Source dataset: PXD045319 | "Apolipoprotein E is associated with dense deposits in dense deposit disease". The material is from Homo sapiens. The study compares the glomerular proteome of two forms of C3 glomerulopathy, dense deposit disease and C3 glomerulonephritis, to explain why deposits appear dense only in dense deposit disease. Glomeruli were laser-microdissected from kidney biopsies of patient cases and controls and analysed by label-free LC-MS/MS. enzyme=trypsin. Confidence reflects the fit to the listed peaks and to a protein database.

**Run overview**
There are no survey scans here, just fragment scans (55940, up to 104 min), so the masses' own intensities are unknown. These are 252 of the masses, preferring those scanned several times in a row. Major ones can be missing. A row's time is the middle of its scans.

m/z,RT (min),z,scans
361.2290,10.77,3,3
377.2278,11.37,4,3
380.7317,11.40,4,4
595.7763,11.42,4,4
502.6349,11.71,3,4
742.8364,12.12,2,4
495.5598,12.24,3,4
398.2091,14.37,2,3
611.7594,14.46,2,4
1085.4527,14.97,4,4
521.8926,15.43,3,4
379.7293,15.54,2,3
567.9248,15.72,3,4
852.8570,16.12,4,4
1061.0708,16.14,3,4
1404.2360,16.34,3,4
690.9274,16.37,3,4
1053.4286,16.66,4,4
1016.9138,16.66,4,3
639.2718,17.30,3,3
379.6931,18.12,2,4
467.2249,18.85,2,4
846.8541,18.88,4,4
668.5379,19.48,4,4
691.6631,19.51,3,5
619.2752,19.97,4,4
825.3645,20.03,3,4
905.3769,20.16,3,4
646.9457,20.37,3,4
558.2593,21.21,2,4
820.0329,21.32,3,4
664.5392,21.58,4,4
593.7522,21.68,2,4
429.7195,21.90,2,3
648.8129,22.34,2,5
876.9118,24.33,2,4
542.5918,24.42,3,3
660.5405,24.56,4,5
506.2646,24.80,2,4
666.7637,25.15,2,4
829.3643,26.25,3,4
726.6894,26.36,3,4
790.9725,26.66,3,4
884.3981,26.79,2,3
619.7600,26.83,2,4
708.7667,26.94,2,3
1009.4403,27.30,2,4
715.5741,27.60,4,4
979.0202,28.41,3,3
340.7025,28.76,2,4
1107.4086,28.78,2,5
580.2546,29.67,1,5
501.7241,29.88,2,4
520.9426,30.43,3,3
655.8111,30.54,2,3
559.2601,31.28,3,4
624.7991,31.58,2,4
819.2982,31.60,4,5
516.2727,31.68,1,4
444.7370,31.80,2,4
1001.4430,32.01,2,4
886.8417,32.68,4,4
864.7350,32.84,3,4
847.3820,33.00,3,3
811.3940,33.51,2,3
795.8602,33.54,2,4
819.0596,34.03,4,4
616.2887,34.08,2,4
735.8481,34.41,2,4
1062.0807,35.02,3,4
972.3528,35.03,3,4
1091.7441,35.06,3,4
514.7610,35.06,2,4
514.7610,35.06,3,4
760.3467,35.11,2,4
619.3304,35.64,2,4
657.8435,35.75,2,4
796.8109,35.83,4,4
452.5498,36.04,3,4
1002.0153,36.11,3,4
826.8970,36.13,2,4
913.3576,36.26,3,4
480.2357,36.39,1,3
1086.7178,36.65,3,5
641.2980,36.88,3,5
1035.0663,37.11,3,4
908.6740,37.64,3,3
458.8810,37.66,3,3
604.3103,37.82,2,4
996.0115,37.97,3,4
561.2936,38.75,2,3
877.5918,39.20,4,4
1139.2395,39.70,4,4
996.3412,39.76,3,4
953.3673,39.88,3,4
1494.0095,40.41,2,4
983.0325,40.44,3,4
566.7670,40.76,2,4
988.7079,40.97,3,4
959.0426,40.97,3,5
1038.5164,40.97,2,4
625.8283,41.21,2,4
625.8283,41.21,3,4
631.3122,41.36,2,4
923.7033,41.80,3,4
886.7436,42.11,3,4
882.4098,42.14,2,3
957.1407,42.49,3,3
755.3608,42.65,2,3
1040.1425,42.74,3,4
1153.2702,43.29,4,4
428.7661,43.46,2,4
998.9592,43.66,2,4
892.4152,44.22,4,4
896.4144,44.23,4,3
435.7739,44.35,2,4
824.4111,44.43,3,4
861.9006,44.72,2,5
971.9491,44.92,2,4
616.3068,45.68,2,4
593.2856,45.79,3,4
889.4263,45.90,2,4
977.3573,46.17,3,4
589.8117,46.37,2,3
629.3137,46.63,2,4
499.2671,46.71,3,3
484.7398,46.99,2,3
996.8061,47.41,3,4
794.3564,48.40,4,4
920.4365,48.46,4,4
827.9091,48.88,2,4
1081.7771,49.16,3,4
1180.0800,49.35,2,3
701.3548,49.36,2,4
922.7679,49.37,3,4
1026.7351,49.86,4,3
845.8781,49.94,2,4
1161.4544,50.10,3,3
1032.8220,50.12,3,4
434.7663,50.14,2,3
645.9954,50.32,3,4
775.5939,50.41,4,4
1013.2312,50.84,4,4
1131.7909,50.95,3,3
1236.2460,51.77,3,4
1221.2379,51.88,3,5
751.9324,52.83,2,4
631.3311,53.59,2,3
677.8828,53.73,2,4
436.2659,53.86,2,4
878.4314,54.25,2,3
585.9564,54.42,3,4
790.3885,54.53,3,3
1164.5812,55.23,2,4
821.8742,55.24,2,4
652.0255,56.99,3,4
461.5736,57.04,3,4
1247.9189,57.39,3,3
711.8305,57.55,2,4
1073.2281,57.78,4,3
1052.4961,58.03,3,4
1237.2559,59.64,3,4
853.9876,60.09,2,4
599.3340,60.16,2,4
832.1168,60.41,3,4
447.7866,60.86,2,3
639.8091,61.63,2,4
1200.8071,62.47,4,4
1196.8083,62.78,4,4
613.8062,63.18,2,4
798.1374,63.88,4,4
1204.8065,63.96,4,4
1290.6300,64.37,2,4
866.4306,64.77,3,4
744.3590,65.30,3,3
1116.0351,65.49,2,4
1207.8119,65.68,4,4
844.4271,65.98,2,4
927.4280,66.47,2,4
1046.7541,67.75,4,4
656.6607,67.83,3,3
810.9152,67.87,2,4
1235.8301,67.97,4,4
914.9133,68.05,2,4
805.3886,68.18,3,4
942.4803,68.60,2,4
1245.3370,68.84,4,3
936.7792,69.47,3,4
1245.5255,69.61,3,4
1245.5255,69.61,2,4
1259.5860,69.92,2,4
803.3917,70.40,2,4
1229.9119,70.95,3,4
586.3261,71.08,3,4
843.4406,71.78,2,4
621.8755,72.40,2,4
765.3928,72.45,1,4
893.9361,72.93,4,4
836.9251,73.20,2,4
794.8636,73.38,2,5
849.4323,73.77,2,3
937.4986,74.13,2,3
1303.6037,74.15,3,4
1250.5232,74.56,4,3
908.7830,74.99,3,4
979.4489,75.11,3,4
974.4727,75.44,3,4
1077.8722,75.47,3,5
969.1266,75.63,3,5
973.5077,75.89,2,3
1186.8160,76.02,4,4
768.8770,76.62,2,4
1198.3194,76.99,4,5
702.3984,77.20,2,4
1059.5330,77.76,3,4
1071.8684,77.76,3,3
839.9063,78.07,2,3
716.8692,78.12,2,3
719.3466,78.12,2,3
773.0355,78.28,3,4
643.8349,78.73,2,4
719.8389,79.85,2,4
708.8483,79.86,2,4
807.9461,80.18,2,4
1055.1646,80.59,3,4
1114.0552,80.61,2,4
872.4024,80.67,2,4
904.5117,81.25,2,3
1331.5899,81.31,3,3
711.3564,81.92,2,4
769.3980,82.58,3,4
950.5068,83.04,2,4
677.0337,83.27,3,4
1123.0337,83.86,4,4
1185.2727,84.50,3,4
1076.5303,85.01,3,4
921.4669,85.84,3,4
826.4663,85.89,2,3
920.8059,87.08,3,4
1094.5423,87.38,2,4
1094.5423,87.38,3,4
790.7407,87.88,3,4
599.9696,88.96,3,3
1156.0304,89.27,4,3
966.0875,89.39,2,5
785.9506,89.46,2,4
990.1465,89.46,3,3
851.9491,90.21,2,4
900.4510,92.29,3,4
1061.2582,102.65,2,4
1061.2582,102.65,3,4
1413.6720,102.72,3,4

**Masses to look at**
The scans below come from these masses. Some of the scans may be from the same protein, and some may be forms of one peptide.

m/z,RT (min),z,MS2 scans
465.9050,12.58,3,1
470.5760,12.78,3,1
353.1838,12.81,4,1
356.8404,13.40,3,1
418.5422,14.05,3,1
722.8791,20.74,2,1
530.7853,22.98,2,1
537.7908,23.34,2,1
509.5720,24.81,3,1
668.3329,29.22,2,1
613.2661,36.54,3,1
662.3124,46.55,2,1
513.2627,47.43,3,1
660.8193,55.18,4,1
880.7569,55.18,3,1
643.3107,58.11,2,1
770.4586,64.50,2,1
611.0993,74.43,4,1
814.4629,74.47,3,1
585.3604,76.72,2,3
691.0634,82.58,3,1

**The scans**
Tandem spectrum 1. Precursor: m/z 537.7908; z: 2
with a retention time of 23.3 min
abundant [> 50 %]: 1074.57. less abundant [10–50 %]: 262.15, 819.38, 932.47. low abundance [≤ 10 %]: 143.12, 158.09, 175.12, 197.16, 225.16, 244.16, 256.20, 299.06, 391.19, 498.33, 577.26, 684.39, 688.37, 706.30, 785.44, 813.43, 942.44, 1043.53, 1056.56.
Peptide call: K[+14.0157]LLEGEESR
Estimated confidence: 90%
Protein: Vimentin (VIM, P08670) (or a close relative)
Peak annotations: 175.12: y1; 262.15: y2; 391.19: y3; 577.26: y5; 706.30: y6; 819.38: y7; 932.47: y8; 256.20: b2; 498.33: b4; 684.39: b6; 813.43: b7; 158.09: y1-17; 785.44: a7; 1074.57: p

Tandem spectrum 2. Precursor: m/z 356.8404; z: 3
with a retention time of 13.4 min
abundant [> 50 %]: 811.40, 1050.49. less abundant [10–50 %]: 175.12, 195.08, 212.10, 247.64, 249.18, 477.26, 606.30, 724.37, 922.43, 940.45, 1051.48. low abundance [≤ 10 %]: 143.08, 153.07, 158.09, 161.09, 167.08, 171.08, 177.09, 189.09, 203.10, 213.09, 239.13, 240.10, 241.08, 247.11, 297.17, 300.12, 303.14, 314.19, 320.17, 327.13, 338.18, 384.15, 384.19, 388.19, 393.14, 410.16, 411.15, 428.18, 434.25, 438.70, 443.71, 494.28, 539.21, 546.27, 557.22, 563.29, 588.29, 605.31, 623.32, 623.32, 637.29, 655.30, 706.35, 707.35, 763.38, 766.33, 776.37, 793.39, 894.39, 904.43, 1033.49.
Peptide call: QESTEYRR
Estimated confidence: 99%
Protein: Vimentin (VIM, P08670)
Peak annotations: 175.12: y1; 494.28: y3; 247.64: y3^2; 623.32: y4; 724.37: y5; 811.40: y6; 940.45: y7; 894.39: b7; 158.09: y1-17; 314.19: y2-17; 477.26: y3-17; 239.13: y3-17^2; 606.30: y4-17; 706.35: y5-18; 707.35: y5-17; 793.39: y6-18; 922.43: y7-18; 240.10: b2-18; 241.08: b2-17; 327.13: b3-18; 428.18: b4-18; 557.22: b5-18; 438.70: b7-18^2; 171.08: int(ST-18); 189.09: int(ST); 320.17: int(YR)

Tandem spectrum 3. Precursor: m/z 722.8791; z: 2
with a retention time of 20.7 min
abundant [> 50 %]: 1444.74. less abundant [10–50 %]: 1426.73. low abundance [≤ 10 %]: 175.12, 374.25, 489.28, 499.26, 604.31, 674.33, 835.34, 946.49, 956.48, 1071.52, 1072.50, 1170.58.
Peptide call: RQVDQLTN[+0.9840]DKAR
Estimated confidence: 90%
Protein: Vimentin (VIM, P08670)
Peak annotations: 175.12: y1; 374.25: y3; 489.28: y4; 604.31: y5; 946.49: y8; 499.26: b4; 956.48: b8; 1071.52: b9; 1444.74: p

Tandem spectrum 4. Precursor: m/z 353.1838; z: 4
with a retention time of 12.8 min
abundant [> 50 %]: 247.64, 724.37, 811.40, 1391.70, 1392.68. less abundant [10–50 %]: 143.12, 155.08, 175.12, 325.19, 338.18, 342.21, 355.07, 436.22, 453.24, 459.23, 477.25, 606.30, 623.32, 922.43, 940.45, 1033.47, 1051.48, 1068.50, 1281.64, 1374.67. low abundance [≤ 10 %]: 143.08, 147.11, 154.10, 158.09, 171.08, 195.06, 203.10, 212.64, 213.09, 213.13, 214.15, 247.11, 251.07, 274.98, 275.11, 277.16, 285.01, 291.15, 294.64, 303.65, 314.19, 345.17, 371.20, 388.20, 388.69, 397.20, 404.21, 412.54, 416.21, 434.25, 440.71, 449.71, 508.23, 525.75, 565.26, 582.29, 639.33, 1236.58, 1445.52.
Against scan 2, the neutral mass is about 341.21 Da heavier. Shared peaks include that scan's y1, y3^2, y4, y5, y6 and y7.
Peptide call: QAK[+14.0157]QESTEYRR
Estimated confidence: 85%
Protein: Vimentin (VIM, P08670)
Peak annotations: 175.12: y1; 247.64: y3^2; 623.32: y4; 724.37: y5; 811.40: y6; 940.45: y7; 1068.50: y8; 404.21: y9^3; 1281.64: y10; 342.21: b3; 412.54: b10^3; 158.09: y1-17; 314.19: y2-17; 477.25: y3-17; 606.30: y4-17; 303.65: y4-17^2; 397.20: y6-18^2; 922.43: y7-18; 1051.48: y8-17; 525.75: y8-18^2; 325.19: b3-17; 453.24: b4-17; 582.29: b5-17; 291.15: b5-18^2; 449.71: b8-18^2; 214.15: int(AK[+14.0157])

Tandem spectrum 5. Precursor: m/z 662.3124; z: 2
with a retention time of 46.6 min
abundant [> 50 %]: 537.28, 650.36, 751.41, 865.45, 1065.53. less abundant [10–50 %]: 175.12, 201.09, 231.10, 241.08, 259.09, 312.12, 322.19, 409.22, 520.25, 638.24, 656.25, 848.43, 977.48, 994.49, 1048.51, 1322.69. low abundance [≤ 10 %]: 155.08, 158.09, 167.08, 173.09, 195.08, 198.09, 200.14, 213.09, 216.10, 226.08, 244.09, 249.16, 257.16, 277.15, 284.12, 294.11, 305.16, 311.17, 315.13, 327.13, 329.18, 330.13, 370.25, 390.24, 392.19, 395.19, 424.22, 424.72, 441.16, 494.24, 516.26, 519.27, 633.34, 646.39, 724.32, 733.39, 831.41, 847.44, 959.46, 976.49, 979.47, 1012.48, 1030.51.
Peptide call: EEAENTLQSFR
Estimated confidence: 99%
Protein: Vimentin (VIM, P08670)
Peak annotations: 175.12: y1; 322.19: y2; 409.22: y3; 537.28: y4; 650.36: y5; 751.41: y6; 865.45: y7; 994.49: y8; 1065.53: y9; 259.09: b2; 330.13: b3; 158.09: y1-17; 305.16: y2-17; 392.19: y3-17; 519.27: y4-18; 520.25: y4-17; 633.34: y5-17; 733.39: y6-18; 847.44: y7-18; 848.43: y7-17; 424.22: y7-18^2; 424.72: y7-17^2; 976.49: y8-18; 1048.51: y9-17; 241.08: b2-18; 312.12: b3-18; 441.16: b4-18; 656.25: b6-18; 231.10: a2; 173.09: int(EA-28); 198.09: int(NT-18); 201.09: int(EA); 216.10: int(NT); 226.08: int(EN-18); 244.09: int(EN); 311.17: int(NTL-18); 315.13: int(AEN); 329.18: int(NTL)

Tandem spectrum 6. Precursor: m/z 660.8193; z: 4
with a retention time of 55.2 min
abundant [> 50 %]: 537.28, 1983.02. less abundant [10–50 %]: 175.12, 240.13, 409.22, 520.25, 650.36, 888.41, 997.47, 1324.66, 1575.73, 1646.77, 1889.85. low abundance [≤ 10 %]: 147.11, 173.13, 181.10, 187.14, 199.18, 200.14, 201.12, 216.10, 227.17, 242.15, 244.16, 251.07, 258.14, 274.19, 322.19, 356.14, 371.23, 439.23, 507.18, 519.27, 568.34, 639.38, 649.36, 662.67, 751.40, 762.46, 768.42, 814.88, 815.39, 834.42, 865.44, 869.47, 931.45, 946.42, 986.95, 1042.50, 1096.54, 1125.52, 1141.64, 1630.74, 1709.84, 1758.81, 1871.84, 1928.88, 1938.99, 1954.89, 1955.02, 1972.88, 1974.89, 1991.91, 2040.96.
Compared with scan 5, this peptide measures about 1316.64 Da heavier. The peaks in common include that scan's y1, y2, y3, y4, y5 and y6. Moved by the same mass: that scan's b2 to 1575.73 (b12 here), b3 to 1646.77 (b13 here).
Peptide call: EKLQEEM[+31.9898]LQREEAENTLQSFR
Estimated confidence: 85%
Protein: Vimentin (VIM, P08670)
Peak annotations: 175.12: y1; 322.19: y2; 409.22: y3; 537.28: y4; 650.36: y5; 751.40: y6; 258.14: b2; 371.23: b3; 1575.73: b12; 1646.77: b13; 888.41: b14^2; 1889.85: b15; 519.27: y4-18; 520.25: y4-17; 240.13: b2-18; 814.88: b13-18^2; 1871.84: b15-18; 1972.88: b16-18; 986.95: b16-18^2; 216.10: int(NT); 242.15: int(LQ)

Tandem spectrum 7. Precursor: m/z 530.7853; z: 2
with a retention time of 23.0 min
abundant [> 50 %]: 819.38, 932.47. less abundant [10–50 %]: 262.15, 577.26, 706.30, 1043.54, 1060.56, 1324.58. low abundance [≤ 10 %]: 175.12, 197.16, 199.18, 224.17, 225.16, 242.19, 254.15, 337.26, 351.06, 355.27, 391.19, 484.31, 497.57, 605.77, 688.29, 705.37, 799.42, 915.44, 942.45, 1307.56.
Against scan 1, this peptide measures about 14.01 Da lighter. Recurring here: scan 1's y1, y2, y3, y5, y6, y7 and y8. Moved by the same mass: scan 1's b2 to 242.19, b4 to 484.31, b7 to 799.42.
Peptide call: KLLEGEESR
Estimated confidence: 99%
Protein: Vimentin (VIM, P08670) (or a close relative)
Peak annotations: 175.12: y1; 262.15: y2; 391.19: y3; 577.26: y5; 706.30: y6; 819.38: y7; 932.47: y8; 242.19: b2; 355.27: b3; 484.31: b4; 799.42: b7; 688.29: y6-18; 915.44: y8-17; 224.17: b2-18; 225.16: b2-17; 337.26: b3-18; 1060.56: p

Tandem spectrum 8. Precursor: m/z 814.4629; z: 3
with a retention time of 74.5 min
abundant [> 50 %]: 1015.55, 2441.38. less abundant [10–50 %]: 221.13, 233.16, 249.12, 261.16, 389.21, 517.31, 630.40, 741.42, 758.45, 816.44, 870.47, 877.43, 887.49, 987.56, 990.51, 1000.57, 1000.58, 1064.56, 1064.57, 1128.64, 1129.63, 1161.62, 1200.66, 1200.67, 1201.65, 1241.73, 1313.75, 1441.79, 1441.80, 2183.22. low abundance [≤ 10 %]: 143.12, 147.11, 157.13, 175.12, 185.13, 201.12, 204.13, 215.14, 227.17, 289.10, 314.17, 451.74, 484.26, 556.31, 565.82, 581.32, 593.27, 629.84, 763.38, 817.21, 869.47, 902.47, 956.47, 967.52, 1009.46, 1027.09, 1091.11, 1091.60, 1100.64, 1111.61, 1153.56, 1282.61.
Peptide call: FLEQQNK[+14.0157]ILLAELEQLKGQGK
Estimated confidence: 70%
Not ruled out: FLE[+14.0157]QQNKILLAELEQLKGQGK, probability 15%
Protein: Vimentin (VIM, P08670)
Peak annotations under the best match: 147.11: y1; 204.13: y2; 389.21: y4; 517.31: y5; 630.40: y6; 758.45: y7; 887.49: y8; 1000.58: y9; 1129.63: y10; 1200.66: y11; 1313.75: y12; 1091.11: y19^2; 261.16: b2; 902.47: b7; 451.74: b7^2; 1015.55: b8; 1128.64: b9; 1241.73: b10; 1441.80: b12; 1027.09: b17^2; 741.42: y7-17; 869.47: y8-18; 870.47: y8-17; 1111.61: b9-17; 556.31: b9-17^2; 233.16: a2; 987.56: a8; 1100.64: a9; 2441.38: p; 157.13: int(LA-28); 185.13: int(LA); 227.17: int(IL); 314.17: int(LAE); 1091.60: y19^2 13C; 1201.65: y11 13C

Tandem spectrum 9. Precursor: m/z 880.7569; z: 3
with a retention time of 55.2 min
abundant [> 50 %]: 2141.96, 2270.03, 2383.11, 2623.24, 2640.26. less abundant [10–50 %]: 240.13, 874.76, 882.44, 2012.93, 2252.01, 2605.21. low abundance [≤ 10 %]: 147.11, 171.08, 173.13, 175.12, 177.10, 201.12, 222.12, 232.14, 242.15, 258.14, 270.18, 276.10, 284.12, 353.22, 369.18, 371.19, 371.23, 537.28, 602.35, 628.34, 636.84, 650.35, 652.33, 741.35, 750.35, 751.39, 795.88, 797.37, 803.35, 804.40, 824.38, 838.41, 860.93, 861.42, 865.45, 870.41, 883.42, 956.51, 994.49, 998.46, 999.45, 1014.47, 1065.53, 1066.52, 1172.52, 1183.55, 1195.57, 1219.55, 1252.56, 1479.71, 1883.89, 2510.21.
Same neutral mass as scan 6, in a different charge state and at about the same time. Shared peaks include that scan's b2, b3, y1 and y4.
Peptide call: EKLQEEM[+31.9898]LQREEAENTLQSFR
Estimated confidence: 90%
Protein: Vimentin (VIM, P08670)
Peak annotations: 175.12: y1; 537.28: y4; 865.45: y7; 994.49: y8; 1065.53: y9; 1479.71: y12; 804.40: y13^2; 860.93: y14^2; 1883.89: y15; 2012.93: y16; 2141.96: y17; 2270.03: y18; 2383.11: y19; 258.14: b2; 371.23: b3; 795.88: y13-17^2; 998.46: y16-17^2; 2252.01: y18-18; 1183.55: y19-17^2; 240.13: b2-18; 353.22: b3-18; 874.76: p-18^3; 2640.26: p; 242.15: int(LQ)

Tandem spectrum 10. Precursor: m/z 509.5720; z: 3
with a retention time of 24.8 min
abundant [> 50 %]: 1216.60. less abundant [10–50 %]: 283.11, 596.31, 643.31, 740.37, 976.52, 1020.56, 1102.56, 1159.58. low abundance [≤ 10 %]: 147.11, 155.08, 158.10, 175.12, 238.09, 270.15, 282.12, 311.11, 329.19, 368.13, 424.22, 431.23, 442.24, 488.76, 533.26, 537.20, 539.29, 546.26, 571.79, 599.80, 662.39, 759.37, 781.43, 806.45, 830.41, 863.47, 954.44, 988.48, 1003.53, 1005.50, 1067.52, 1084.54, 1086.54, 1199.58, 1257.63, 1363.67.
Peptide call: M[+31.9898]FGGPGTASRPSSSR
Estimated confidence: 85%
Protein: Vimentin (VIM, P08670)
Peak annotations: 175.12: y1; 533.26: y5; 424.22: y8^2; 1005.50: y10; 1102.56: y11; 1159.58: y12; 1216.60: y13; 1363.67: y14; 311.11: b2; 368.13: b3; 759.37: y7-17; 830.41: y8-17; 988.48: y10-17; 1084.54: y11-18; 571.79: y12-17^2; 1199.58: y13-17; 599.80: y13-18^2; 283.11: a2; 155.08: int(GP)

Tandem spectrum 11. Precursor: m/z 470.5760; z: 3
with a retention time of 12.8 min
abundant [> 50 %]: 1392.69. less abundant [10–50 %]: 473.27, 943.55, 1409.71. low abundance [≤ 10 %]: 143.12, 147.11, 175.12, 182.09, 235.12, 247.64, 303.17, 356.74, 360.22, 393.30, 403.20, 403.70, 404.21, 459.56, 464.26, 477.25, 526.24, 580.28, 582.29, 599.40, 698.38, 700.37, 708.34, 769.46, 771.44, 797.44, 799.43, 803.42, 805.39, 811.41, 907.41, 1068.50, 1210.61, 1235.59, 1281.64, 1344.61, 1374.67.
Peptide call: QAK[+14.0157]QESTEYRR
Estimated confidence: 40%
Protein: Vimentin (VIM, P08670), if the peptide is right
Peak annotations: 175.12: y1; 247.64: y3^2; 811.41: y6; 1068.50: y8; 1210.61: y9; 404.21: y9^3; 1281.64: y10; 1235.59: b10; 477.25: y3-17; 526.24: y8-17^2; 182.09: b2-18; 582.29: b5-17; 1409.71: p

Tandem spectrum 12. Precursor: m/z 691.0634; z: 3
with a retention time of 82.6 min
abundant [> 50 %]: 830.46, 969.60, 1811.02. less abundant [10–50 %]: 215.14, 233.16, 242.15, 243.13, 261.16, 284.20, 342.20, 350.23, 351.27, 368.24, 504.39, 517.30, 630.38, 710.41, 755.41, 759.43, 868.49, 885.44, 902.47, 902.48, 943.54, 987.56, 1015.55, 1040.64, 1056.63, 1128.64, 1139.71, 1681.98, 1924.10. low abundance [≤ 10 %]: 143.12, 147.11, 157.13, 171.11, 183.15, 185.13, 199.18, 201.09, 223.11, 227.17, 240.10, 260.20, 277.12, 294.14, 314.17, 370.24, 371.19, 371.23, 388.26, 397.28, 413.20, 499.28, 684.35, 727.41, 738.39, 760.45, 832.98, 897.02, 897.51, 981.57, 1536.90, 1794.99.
Peptide call: FLEQQNK[+14.0157]ILLAELEQLK
Estimated confidence: 80%
Protein: Vimentin (VIM, P08670), if the peptide is right
Peak annotations: 147.11: y1; 260.20: y2; 388.26: y3; 517.30: y4; 630.38: y5; 759.43: y6; 830.46: y7; 943.54: y8; 1056.63: y9; 1681.98: y14; 1811.02: y15; 1924.10: y16; 261.16: b2; 902.48: b7; 1015.55: b8; 1128.64: b9; 370.24: y3-18; 371.23: y3-17; 499.28: y4-18; 832.98: y14-17^2; 897.02: y15-18^2; 885.44: b7-17; 1536.90: b13-18; 233.16: a2; 987.56: a8; 157.13: int(LA-28); 185.13: int(LA); 199.18: int(IL-28); 201.09: int(AE); 215.14: int(LE-28); 227.17: int(IL); 242.15: int(QL); 243.13: int(LE); 314.17: int(LAE); 371.19: int(LEQ)

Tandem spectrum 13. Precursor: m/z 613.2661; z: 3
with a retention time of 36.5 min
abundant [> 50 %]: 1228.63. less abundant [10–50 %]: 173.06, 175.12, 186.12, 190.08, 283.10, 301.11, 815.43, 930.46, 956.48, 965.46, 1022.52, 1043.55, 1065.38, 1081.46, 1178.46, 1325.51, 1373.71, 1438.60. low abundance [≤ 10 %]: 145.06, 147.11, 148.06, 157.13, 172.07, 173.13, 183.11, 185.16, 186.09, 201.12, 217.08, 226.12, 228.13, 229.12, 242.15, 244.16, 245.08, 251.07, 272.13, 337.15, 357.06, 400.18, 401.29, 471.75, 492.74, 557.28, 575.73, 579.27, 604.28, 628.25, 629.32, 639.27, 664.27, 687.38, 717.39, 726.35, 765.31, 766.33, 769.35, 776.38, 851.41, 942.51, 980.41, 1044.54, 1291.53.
Peptide call: DGQVIN[+0.9840]ETSQHHDDLE
Estimated confidence: 95%
Protein: Vimentin (VIM, P08670)
Peak annotations: 148.06: y1; 628.25: y5; 765.31: y6; 980.41: y8; 1081.46: y9; 1325.51: y11; 1438.60: y12; 173.06: b2; 301.11: b3; 400.18: b4; 283.10: b3-18; 145.06: a2

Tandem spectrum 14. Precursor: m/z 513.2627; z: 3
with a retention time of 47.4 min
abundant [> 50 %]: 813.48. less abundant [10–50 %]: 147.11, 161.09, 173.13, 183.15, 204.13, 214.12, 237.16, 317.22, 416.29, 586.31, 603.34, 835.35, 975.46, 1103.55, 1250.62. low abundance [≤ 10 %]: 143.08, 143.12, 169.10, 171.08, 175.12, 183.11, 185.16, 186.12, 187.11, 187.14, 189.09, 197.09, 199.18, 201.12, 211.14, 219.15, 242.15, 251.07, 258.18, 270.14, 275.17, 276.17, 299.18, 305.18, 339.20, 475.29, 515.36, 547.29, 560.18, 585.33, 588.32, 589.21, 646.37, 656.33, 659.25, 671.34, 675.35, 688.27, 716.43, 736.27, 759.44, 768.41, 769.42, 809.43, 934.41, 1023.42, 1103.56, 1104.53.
Peptide call: STVFKDDDDVVIGK
Estimated confidence: 99%
Protein: Actin-related protein 2/3 complex subunit 2 (ARPC2, O15144)
Peak annotations: 147.11: y1; 204.13: y2; 317.22: y3; 416.29: y4; 515.36: y5; 258.18: y5^2; 975.46: y9; 1103.56: y10; 1250.62: y11; 675.35: y12^2; 189.09: b2; 1023.42: b9; 186.12: y2-18; 187.11: y2-17; 171.08: b2-18; 270.14: b3-18; 161.09: a2

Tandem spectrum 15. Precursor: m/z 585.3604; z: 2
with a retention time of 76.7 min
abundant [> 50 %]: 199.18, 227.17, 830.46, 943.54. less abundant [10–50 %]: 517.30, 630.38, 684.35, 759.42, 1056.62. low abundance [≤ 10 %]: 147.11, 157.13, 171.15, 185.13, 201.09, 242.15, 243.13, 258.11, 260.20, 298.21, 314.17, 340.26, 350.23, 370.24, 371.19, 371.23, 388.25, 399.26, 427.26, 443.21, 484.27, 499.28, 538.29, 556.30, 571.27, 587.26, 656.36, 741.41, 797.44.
Peptide call: ILLAELEQLK
Estimated confidence: 99%
Protein: Vimentin (VIM, P08670)
Peak annotations: 147.11: y1; 260.20: y2; 388.25: y3; 517.30: y4; 630.38: y5; 759.42: y6; 830.46: y7; 943.54: y8; 1056.62: y9; 227.17: b2; 340.26: b3; 370.24: y3-18; 371.23: y3-17; 499.28: y4-18; 741.41: y6-18; 199.18: a2; 157.13: int(LA-28); 185.13: int(LA); 201.09: int(AE); 242.15: int(QL); 243.13: int(EL); 258.11: int(EQ); 298.21: int(LLA); 314.17: int(LAE); 371.19: int(LEQ); 427.26: int(LLAE); 443.21: int(AELE); 484.27: int(LEQL)

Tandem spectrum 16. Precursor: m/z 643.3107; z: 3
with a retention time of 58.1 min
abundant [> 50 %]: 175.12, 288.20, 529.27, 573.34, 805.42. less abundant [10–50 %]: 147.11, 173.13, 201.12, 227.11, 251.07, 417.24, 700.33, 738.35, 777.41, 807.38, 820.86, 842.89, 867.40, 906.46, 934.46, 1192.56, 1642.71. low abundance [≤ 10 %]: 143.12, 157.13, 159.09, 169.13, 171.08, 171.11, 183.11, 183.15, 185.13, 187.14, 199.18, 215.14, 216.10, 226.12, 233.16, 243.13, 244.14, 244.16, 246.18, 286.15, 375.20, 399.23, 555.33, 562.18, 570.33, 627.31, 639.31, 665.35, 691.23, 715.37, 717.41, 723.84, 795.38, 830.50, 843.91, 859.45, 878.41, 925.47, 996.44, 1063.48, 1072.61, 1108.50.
Peptide call: SRLGDLYEEEM[+31.9898]RELR
Estimated confidence: 90%
Protein: Vimentin (VIM, P08670)
Peak annotations: 175.12: y1; 288.20: y2; 417.24: y3; 573.34: y4; 700.33: y10^2; 842.89: y13^2; 244.14: b2; 529.27: b5; 805.42: b7; 934.46: b8; 820.86: b13^2; 399.23: y3-18; 555.33: y4-18; 227.11: b2-17; 906.46: a8; 143.12: int(LG-28); 171.11: int(LG); 215.14: int(EL-28); 243.13: int(EL)

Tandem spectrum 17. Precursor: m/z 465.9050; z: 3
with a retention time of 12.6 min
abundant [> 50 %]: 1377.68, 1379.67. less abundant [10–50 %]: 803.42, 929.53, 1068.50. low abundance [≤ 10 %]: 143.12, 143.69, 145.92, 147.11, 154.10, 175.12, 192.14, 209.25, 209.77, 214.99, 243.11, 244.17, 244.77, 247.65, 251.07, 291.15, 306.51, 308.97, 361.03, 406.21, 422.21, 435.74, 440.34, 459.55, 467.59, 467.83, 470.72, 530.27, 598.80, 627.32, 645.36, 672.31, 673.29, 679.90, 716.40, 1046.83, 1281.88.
Against scan 4, this peptide measures about 14.01 Da lighter. The peaks in common include that scan's y1, y3^2 and y8.
Peptide call: QAKQESTEYRR
Estimated confidence: 85%
Protein: Vimentin (VIM, P08670)
Peak annotations: 175.12: y1; 247.65: y3^2; 406.21: y6^2; 470.72: y7^2; 1068.50: y8; 598.80: y9^2

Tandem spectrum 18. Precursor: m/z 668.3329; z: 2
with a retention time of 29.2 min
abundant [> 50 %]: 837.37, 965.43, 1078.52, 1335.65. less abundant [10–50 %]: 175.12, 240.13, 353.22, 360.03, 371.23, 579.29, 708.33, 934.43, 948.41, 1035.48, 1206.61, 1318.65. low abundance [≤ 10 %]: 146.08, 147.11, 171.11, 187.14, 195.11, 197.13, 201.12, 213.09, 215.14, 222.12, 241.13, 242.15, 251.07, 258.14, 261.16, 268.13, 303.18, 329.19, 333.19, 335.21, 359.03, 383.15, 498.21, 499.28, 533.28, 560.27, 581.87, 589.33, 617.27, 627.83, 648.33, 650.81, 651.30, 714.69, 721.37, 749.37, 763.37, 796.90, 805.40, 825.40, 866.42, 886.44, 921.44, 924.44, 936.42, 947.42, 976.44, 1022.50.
Against scan 6, this peptide measures about 1304.60 Da lighter. The peaks in common include scan 6's b2, b3 and y1.
Peptide call: EKLQEEM[+31.9898]LQR
Estimated confidence: 90%
Protein: Vimentin (VIM, P08670)
Peak annotations: 175.12: y1; 303.18: y2; 579.29: y4; 708.33: y5; 837.37: y6; 965.43: y7; 1078.52: y8; 1206.61: y9; 258.14: b2; 371.23: b3; 499.28: b4; 947.42: y7-18; 948.41: y7-17; 240.13: b2-18; 353.22: b3-18; 1335.65: p; 242.15: int(LQ)

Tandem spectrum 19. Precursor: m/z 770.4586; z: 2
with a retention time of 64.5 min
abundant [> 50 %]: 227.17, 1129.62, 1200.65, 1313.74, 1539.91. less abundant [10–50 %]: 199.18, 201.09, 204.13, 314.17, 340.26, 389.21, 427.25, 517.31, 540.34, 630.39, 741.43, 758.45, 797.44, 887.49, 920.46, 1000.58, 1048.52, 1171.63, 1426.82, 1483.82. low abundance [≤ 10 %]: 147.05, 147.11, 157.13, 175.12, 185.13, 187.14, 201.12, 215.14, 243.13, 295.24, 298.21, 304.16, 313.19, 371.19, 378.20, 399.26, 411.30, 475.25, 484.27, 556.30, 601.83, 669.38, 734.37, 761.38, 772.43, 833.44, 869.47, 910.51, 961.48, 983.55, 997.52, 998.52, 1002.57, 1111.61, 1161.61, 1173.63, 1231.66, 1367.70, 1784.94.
Compared with scan 15, the neutral mass is about 370.20 Da heavier. The peaks in common include that scan's b2, b3 and y1. Moved by the same mass: scan 15's y2 to 630.39 (y6 here), y3 to 758.45 (y7 here), y4 to 887.49 (y8 here), y5 to 1000.58 (y9 here), y6 to 1129.62 (y10 here).
Peptide call: ILLAELEQLKGQGK
Estimated confidence: 99%
Protein: Vimentin (VIM, P08670)
Peak annotations: 147.11: y1; 204.13: y2; 389.21: y4; 517.31: y5; 630.39: y6; 758.45: y7; 887.49: y8; 1000.58: y9; 1129.62: y10; 1200.65: y11; 1313.74: y12; 1426.82: y13; 227.17: b2; 340.26: b3; 411.30: b4; 540.34: b5; 910.51: b8; 869.47: y8-18; 983.55: y9-17; 1111.61: y10-18; 556.30: y10-18^2; 199.18: a2; 1539.91: p; 157.13: int(LA-28); 185.13: int(LA); 215.14: int(EL-28); 243.13: int(EL); 298.21: int(LLA); 371.19: int(LEQ)
Looks chimeric with: AELLVTEAPSKPITVTVEEQR [z=3] - 175.12: y1; 201.09: b2; 314.17: b3; 427.25: b4; 1171.63: y10; 1483.82: y13; 1784.94: y16

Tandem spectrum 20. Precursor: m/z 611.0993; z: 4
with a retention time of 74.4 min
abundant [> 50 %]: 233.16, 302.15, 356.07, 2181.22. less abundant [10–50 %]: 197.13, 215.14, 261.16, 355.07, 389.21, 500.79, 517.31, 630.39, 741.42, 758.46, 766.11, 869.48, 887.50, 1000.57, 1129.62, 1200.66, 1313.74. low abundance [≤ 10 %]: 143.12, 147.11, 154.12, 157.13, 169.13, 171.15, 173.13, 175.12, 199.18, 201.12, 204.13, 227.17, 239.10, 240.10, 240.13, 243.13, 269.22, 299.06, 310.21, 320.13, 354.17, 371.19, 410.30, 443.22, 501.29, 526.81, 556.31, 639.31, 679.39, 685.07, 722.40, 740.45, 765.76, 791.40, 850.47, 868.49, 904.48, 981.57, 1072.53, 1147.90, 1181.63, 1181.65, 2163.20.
Against scan 19, the neutral mass is about 901.47 Da heavier. The peaks in common include that scan's y5, y6, y7, y8, y9, y10, y11 and y12.
Peptide call: FLEQQNK[+14.0157]ILLAELEQLKGQGK
Estimated confidence: 70%
Not ruled out: FLE[+14.0157]QQNKILLAELEQLKGQGK, probability 15%
Protein: Vimentin (VIM, P08670)
Peak annotations under the best match: 147.11: y1; 204.13: y2; 389.21: y4; 517.31: y5; 630.39: y6; 758.46: y7; 887.50: y8; 1000.57: y9; 500.79: y9^2; 1129.62: y10; 1200.66: y11; 1313.74: y12; 2181.22: y19; 261.16: b2; 765.76: b20^3; 741.42: y7-17; 869.48: y8-18; 2163.20: y19-18; 443.22: b7-17^2; 556.31: b9-17^2; 233.16: a2; 199.18: int(IL-28); 215.14: int(LE-28); 227.17: int(IL); 243.13: int(LE); 371.19: int(LEQ)

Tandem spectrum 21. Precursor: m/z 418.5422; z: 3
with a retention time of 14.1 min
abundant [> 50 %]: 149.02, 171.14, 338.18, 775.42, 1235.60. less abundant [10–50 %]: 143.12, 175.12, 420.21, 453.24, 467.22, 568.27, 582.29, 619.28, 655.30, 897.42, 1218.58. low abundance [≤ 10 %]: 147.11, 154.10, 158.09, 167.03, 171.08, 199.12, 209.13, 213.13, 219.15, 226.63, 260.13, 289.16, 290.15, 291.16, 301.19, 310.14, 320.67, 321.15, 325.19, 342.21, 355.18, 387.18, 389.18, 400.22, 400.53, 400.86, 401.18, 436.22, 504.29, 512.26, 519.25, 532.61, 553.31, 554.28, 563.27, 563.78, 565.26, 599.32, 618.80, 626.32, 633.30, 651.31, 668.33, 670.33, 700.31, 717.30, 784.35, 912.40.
Relative to scan 4, the neutral mass is about 156.10 Da lighter. Shared peaks include scan 4's b3 and y1. Shifted by that mass: that scan's y4 to 467.22 (y3 here), y5 to 568.27 (y4 here), y6 to 655.30 (y5 here), y7 to 784.35 (y6 here), y8 to 912.40 (y7 here).
Peptide call: QAK[+14.0157]QESTEYR
Estimated confidence: 85%
Protein: Vimentin (VIM, P08670)
Peak annotations: 175.12: y1; 338.18: y2; 467.22: y3; 568.27: y4; 655.30: y5; 784.35: y6; 912.40: y7; 563.27: y9^2; 342.21: b3; 599.32: b5; 158.09: y1-17; 321.15: y2-17; 519.25: y8-17^2; 554.28: y9-18^2; 325.19: b3-17; 453.24: b4-17; 226.63: b4-18^2; 582.29: b5-17; 291.16: b5-18^2; 668.33: b6-18; 400.22: int(K[+14.0157]QE)

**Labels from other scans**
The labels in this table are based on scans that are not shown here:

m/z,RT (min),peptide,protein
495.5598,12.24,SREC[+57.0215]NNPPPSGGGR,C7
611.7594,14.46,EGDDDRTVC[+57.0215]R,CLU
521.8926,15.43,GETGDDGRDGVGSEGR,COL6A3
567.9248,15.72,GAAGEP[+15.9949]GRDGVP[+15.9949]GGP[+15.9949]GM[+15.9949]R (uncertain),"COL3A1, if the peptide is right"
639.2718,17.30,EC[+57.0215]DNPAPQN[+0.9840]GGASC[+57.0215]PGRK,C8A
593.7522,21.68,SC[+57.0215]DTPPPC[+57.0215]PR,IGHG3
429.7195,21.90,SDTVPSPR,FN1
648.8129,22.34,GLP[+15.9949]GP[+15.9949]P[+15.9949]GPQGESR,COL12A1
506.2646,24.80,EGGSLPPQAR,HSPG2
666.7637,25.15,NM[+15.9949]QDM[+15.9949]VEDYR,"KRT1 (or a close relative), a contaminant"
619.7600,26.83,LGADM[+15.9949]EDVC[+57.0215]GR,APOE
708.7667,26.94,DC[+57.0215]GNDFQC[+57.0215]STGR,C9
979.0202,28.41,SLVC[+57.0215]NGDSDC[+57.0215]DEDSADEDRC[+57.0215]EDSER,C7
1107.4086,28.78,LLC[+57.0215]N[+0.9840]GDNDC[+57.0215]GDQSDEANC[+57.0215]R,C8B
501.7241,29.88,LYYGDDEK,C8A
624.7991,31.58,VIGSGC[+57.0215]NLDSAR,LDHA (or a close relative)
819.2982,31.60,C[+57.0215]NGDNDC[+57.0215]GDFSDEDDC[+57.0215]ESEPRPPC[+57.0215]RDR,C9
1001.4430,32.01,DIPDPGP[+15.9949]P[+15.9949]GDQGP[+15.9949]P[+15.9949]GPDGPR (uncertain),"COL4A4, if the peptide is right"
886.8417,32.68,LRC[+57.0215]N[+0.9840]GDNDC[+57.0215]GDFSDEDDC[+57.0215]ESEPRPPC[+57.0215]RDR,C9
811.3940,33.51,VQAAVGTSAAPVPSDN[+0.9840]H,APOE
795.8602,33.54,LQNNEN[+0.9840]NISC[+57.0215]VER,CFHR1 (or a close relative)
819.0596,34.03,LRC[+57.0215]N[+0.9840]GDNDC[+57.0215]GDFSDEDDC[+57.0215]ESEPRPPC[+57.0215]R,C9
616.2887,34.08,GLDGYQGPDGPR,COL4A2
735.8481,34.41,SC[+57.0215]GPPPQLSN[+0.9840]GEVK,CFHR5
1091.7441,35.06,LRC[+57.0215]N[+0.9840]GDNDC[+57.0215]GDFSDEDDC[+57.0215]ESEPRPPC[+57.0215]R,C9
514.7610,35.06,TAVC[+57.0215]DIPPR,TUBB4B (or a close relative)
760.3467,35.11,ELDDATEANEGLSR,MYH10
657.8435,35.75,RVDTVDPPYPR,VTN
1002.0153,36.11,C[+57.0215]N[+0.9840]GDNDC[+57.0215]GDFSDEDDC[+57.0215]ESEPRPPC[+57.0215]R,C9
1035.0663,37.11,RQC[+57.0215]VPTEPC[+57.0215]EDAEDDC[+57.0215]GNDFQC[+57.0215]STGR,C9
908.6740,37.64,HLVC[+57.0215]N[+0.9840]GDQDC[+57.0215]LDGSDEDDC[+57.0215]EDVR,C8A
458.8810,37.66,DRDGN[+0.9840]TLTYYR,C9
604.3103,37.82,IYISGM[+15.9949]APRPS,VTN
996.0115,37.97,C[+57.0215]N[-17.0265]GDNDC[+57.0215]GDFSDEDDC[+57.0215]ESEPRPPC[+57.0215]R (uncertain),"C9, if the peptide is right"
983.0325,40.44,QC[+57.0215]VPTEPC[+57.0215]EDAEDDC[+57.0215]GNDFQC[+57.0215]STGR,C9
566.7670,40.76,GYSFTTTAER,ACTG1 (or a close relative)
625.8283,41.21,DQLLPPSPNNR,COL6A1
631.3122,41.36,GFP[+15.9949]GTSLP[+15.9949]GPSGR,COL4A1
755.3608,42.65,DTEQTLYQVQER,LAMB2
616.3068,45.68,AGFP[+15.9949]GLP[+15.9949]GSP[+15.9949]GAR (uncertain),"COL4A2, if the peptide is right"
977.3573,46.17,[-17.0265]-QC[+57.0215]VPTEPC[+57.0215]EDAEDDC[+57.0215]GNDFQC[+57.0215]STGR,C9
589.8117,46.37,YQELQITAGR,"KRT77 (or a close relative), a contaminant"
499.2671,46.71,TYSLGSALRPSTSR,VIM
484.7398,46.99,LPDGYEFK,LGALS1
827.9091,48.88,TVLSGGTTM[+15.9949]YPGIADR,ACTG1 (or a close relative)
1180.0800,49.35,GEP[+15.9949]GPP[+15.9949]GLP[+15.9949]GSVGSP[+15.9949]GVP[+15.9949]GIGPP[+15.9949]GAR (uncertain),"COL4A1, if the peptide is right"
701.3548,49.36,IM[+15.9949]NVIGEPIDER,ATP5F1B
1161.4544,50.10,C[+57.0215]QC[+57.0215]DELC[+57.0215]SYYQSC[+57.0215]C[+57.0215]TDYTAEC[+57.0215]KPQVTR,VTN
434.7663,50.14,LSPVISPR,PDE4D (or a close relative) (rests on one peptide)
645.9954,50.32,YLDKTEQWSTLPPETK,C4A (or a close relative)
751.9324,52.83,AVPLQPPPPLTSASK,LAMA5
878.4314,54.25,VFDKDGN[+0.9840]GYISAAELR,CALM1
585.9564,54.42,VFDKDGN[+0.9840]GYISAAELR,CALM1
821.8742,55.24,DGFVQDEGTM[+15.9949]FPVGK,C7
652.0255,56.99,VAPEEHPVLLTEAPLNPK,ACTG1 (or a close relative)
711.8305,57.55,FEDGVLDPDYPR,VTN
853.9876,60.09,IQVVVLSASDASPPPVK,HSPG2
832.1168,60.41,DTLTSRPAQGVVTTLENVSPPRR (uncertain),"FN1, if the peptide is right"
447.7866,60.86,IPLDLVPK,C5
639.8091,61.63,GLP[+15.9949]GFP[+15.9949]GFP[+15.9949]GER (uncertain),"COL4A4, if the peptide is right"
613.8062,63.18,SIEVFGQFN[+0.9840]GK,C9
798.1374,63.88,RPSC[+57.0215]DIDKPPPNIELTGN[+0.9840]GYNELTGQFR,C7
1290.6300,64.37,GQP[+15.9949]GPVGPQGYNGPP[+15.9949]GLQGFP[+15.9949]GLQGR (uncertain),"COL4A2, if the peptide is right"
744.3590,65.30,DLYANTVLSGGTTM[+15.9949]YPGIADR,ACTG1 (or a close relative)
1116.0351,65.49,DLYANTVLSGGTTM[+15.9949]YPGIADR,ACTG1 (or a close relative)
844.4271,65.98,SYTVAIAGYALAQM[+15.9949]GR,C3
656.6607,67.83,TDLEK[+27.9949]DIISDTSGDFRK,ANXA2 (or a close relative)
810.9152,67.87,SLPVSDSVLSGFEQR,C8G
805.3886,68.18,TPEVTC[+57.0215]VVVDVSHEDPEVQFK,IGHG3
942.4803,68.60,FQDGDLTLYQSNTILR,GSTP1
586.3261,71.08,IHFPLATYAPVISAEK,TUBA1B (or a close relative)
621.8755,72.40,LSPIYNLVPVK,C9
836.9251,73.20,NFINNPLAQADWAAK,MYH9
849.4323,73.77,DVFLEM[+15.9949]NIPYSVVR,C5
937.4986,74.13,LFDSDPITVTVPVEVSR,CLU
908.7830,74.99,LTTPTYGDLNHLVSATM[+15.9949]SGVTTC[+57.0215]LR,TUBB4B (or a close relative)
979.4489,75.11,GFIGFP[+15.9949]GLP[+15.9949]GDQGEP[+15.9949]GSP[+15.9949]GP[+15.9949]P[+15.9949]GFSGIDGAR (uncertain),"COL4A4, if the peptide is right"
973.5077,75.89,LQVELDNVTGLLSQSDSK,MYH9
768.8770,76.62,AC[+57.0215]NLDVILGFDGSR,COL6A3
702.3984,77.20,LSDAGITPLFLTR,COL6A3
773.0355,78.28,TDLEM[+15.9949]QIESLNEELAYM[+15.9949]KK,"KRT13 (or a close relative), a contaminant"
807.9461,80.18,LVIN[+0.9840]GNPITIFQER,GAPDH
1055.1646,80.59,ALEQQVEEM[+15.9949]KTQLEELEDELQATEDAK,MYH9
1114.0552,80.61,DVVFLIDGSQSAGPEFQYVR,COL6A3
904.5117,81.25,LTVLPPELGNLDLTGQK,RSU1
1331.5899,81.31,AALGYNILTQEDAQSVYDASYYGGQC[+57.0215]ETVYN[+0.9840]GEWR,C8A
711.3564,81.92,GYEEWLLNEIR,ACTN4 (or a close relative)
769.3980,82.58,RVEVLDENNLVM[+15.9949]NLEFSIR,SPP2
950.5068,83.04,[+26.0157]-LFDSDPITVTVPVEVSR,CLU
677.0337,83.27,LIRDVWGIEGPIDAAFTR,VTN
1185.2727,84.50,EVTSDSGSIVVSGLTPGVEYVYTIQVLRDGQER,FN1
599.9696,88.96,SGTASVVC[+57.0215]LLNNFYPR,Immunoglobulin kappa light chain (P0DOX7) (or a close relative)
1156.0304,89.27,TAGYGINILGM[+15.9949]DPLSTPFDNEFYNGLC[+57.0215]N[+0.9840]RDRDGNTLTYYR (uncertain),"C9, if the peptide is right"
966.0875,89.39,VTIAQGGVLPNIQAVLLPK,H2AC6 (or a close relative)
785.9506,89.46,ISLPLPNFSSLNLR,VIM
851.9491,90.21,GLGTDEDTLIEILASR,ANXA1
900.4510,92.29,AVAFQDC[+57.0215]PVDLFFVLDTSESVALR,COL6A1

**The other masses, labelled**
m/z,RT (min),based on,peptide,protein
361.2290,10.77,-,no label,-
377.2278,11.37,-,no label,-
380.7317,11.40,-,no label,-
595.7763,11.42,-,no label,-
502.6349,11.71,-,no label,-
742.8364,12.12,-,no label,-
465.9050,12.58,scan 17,QAKQESTEYRR,VIM
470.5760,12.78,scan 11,QAK[+14.0157]QESTEYRR (only a guess),"VIM, if the peptide is right"
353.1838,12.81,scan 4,QAK[+14.0157]QESTEYRR,VIM
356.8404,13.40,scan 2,QESTEYRR,VIM
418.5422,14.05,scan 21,QAK[+14.0157]QESTEYR,VIM
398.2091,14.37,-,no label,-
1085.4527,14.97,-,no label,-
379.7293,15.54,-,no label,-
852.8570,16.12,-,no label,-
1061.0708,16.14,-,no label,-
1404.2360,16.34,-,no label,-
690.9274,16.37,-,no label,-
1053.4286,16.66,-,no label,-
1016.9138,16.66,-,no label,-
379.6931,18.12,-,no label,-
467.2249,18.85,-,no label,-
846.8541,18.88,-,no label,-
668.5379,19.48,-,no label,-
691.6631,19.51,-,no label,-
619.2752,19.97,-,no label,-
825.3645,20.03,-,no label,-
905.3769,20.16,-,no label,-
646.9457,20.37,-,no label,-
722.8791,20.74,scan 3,RQVDQLTN[+0.9840]DKAR,VIM
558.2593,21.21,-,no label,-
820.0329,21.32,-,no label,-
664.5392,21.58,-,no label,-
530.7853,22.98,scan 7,KLLEGEESR,VIM (or a close relative)
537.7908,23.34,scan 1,K[+14.0157]LLEGEESR,VIM (or a close relative)
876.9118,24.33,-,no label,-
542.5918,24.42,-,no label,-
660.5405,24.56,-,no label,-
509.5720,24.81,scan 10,M[+31.9898]FGGPGTASRPSSSR,VIM
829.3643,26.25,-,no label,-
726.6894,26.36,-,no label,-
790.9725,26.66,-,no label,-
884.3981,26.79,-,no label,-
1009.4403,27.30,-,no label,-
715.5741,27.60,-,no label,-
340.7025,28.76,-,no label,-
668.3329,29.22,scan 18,EKLQEEM[+31.9898]LQR,VIM
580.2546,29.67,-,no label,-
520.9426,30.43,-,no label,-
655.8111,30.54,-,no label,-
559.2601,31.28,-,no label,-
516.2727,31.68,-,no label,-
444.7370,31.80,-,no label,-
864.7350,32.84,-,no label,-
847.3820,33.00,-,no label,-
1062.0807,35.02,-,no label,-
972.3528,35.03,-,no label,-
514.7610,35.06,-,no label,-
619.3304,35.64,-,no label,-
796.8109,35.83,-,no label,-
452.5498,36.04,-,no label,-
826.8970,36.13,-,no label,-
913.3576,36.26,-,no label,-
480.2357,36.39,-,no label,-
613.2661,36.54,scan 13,DGQVIN[+0.9840]ETSQHHDDLE,VIM
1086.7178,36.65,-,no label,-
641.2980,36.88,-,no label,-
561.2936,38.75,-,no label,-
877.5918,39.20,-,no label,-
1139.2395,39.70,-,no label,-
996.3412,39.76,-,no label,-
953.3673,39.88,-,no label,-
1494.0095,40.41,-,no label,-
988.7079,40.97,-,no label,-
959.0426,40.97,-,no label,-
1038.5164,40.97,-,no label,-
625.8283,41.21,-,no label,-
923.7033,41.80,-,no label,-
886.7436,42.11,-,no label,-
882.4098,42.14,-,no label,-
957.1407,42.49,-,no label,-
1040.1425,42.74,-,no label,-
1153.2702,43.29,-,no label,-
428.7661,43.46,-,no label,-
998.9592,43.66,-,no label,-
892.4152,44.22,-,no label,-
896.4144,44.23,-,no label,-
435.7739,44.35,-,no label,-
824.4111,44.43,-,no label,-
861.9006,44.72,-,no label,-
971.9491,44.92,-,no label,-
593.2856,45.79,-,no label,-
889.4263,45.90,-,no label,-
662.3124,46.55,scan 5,EEAENTLQSFR,VIM
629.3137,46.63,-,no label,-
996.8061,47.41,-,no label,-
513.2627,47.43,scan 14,STVFKDDDDVVIGK,ARPC2
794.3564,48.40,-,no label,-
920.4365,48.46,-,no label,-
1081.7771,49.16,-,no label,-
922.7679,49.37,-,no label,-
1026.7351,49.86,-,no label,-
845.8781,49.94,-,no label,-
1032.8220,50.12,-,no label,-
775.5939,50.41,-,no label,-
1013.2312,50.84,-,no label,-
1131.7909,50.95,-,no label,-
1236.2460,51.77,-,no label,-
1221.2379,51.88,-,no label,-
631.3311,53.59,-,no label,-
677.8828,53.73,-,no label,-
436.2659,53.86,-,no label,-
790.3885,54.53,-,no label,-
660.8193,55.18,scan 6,EKLQEEM[+31.9898]LQREEAENTLQSFR,VIM
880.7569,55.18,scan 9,EKLQEEM[+31.9898]LQREEAENTLQSFR,VIM
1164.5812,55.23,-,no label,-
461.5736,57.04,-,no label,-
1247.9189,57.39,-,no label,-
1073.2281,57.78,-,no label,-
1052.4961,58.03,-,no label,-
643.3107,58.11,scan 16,SRLGDLYEEEM[+31.9898]RELR,VIM
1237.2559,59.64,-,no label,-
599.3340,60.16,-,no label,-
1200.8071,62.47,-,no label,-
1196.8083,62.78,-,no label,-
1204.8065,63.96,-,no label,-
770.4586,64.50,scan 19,ILLAELEQLKGQGK,VIM
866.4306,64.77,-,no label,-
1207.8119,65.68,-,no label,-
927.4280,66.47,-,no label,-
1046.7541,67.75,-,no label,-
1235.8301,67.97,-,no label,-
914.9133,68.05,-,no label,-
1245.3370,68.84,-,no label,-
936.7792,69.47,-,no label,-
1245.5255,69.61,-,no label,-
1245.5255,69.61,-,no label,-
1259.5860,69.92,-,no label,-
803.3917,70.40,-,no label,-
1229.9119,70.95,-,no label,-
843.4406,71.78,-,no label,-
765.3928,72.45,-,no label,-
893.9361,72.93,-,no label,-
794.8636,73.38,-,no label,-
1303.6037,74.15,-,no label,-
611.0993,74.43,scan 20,FLEQQNK[+14.0157]ILLAELEQLKGQGK (site uncertain),VIM
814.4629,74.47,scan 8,FLEQQNK[+14.0157]ILLAELEQLKGQGK (site uncertain),VIM
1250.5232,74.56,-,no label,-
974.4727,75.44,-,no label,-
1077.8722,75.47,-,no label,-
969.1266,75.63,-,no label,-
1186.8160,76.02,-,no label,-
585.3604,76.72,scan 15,ILLAELEQLK,VIM
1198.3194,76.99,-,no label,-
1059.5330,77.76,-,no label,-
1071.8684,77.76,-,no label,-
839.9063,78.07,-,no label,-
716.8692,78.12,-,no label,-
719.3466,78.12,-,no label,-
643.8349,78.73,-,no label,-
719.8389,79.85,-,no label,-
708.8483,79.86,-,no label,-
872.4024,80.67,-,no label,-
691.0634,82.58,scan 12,FLEQQNK[+14.0157]ILLAELEQLK (uncertain),"VIM, if the peptide is right"
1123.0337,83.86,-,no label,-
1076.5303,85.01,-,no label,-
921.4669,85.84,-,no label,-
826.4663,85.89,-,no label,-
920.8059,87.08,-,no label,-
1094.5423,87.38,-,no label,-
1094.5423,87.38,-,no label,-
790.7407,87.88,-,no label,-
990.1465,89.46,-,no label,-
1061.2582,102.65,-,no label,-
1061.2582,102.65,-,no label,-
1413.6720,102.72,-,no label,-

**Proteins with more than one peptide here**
- Scans 1, 2, 3, 4, 5, 6, 7, 8, 9, 10, 13, 15, 16, 17, 18, 19, 20 and 21: 14 peptides of Vimentin (VIM, P08670). These scans cover residues 14-28, 123-170, 187-207, 311-321, 402-410 and 451-466 of its 466 residues. 1 of the peptides could also come from a close relative. Scans 11 and 12 may belong here too.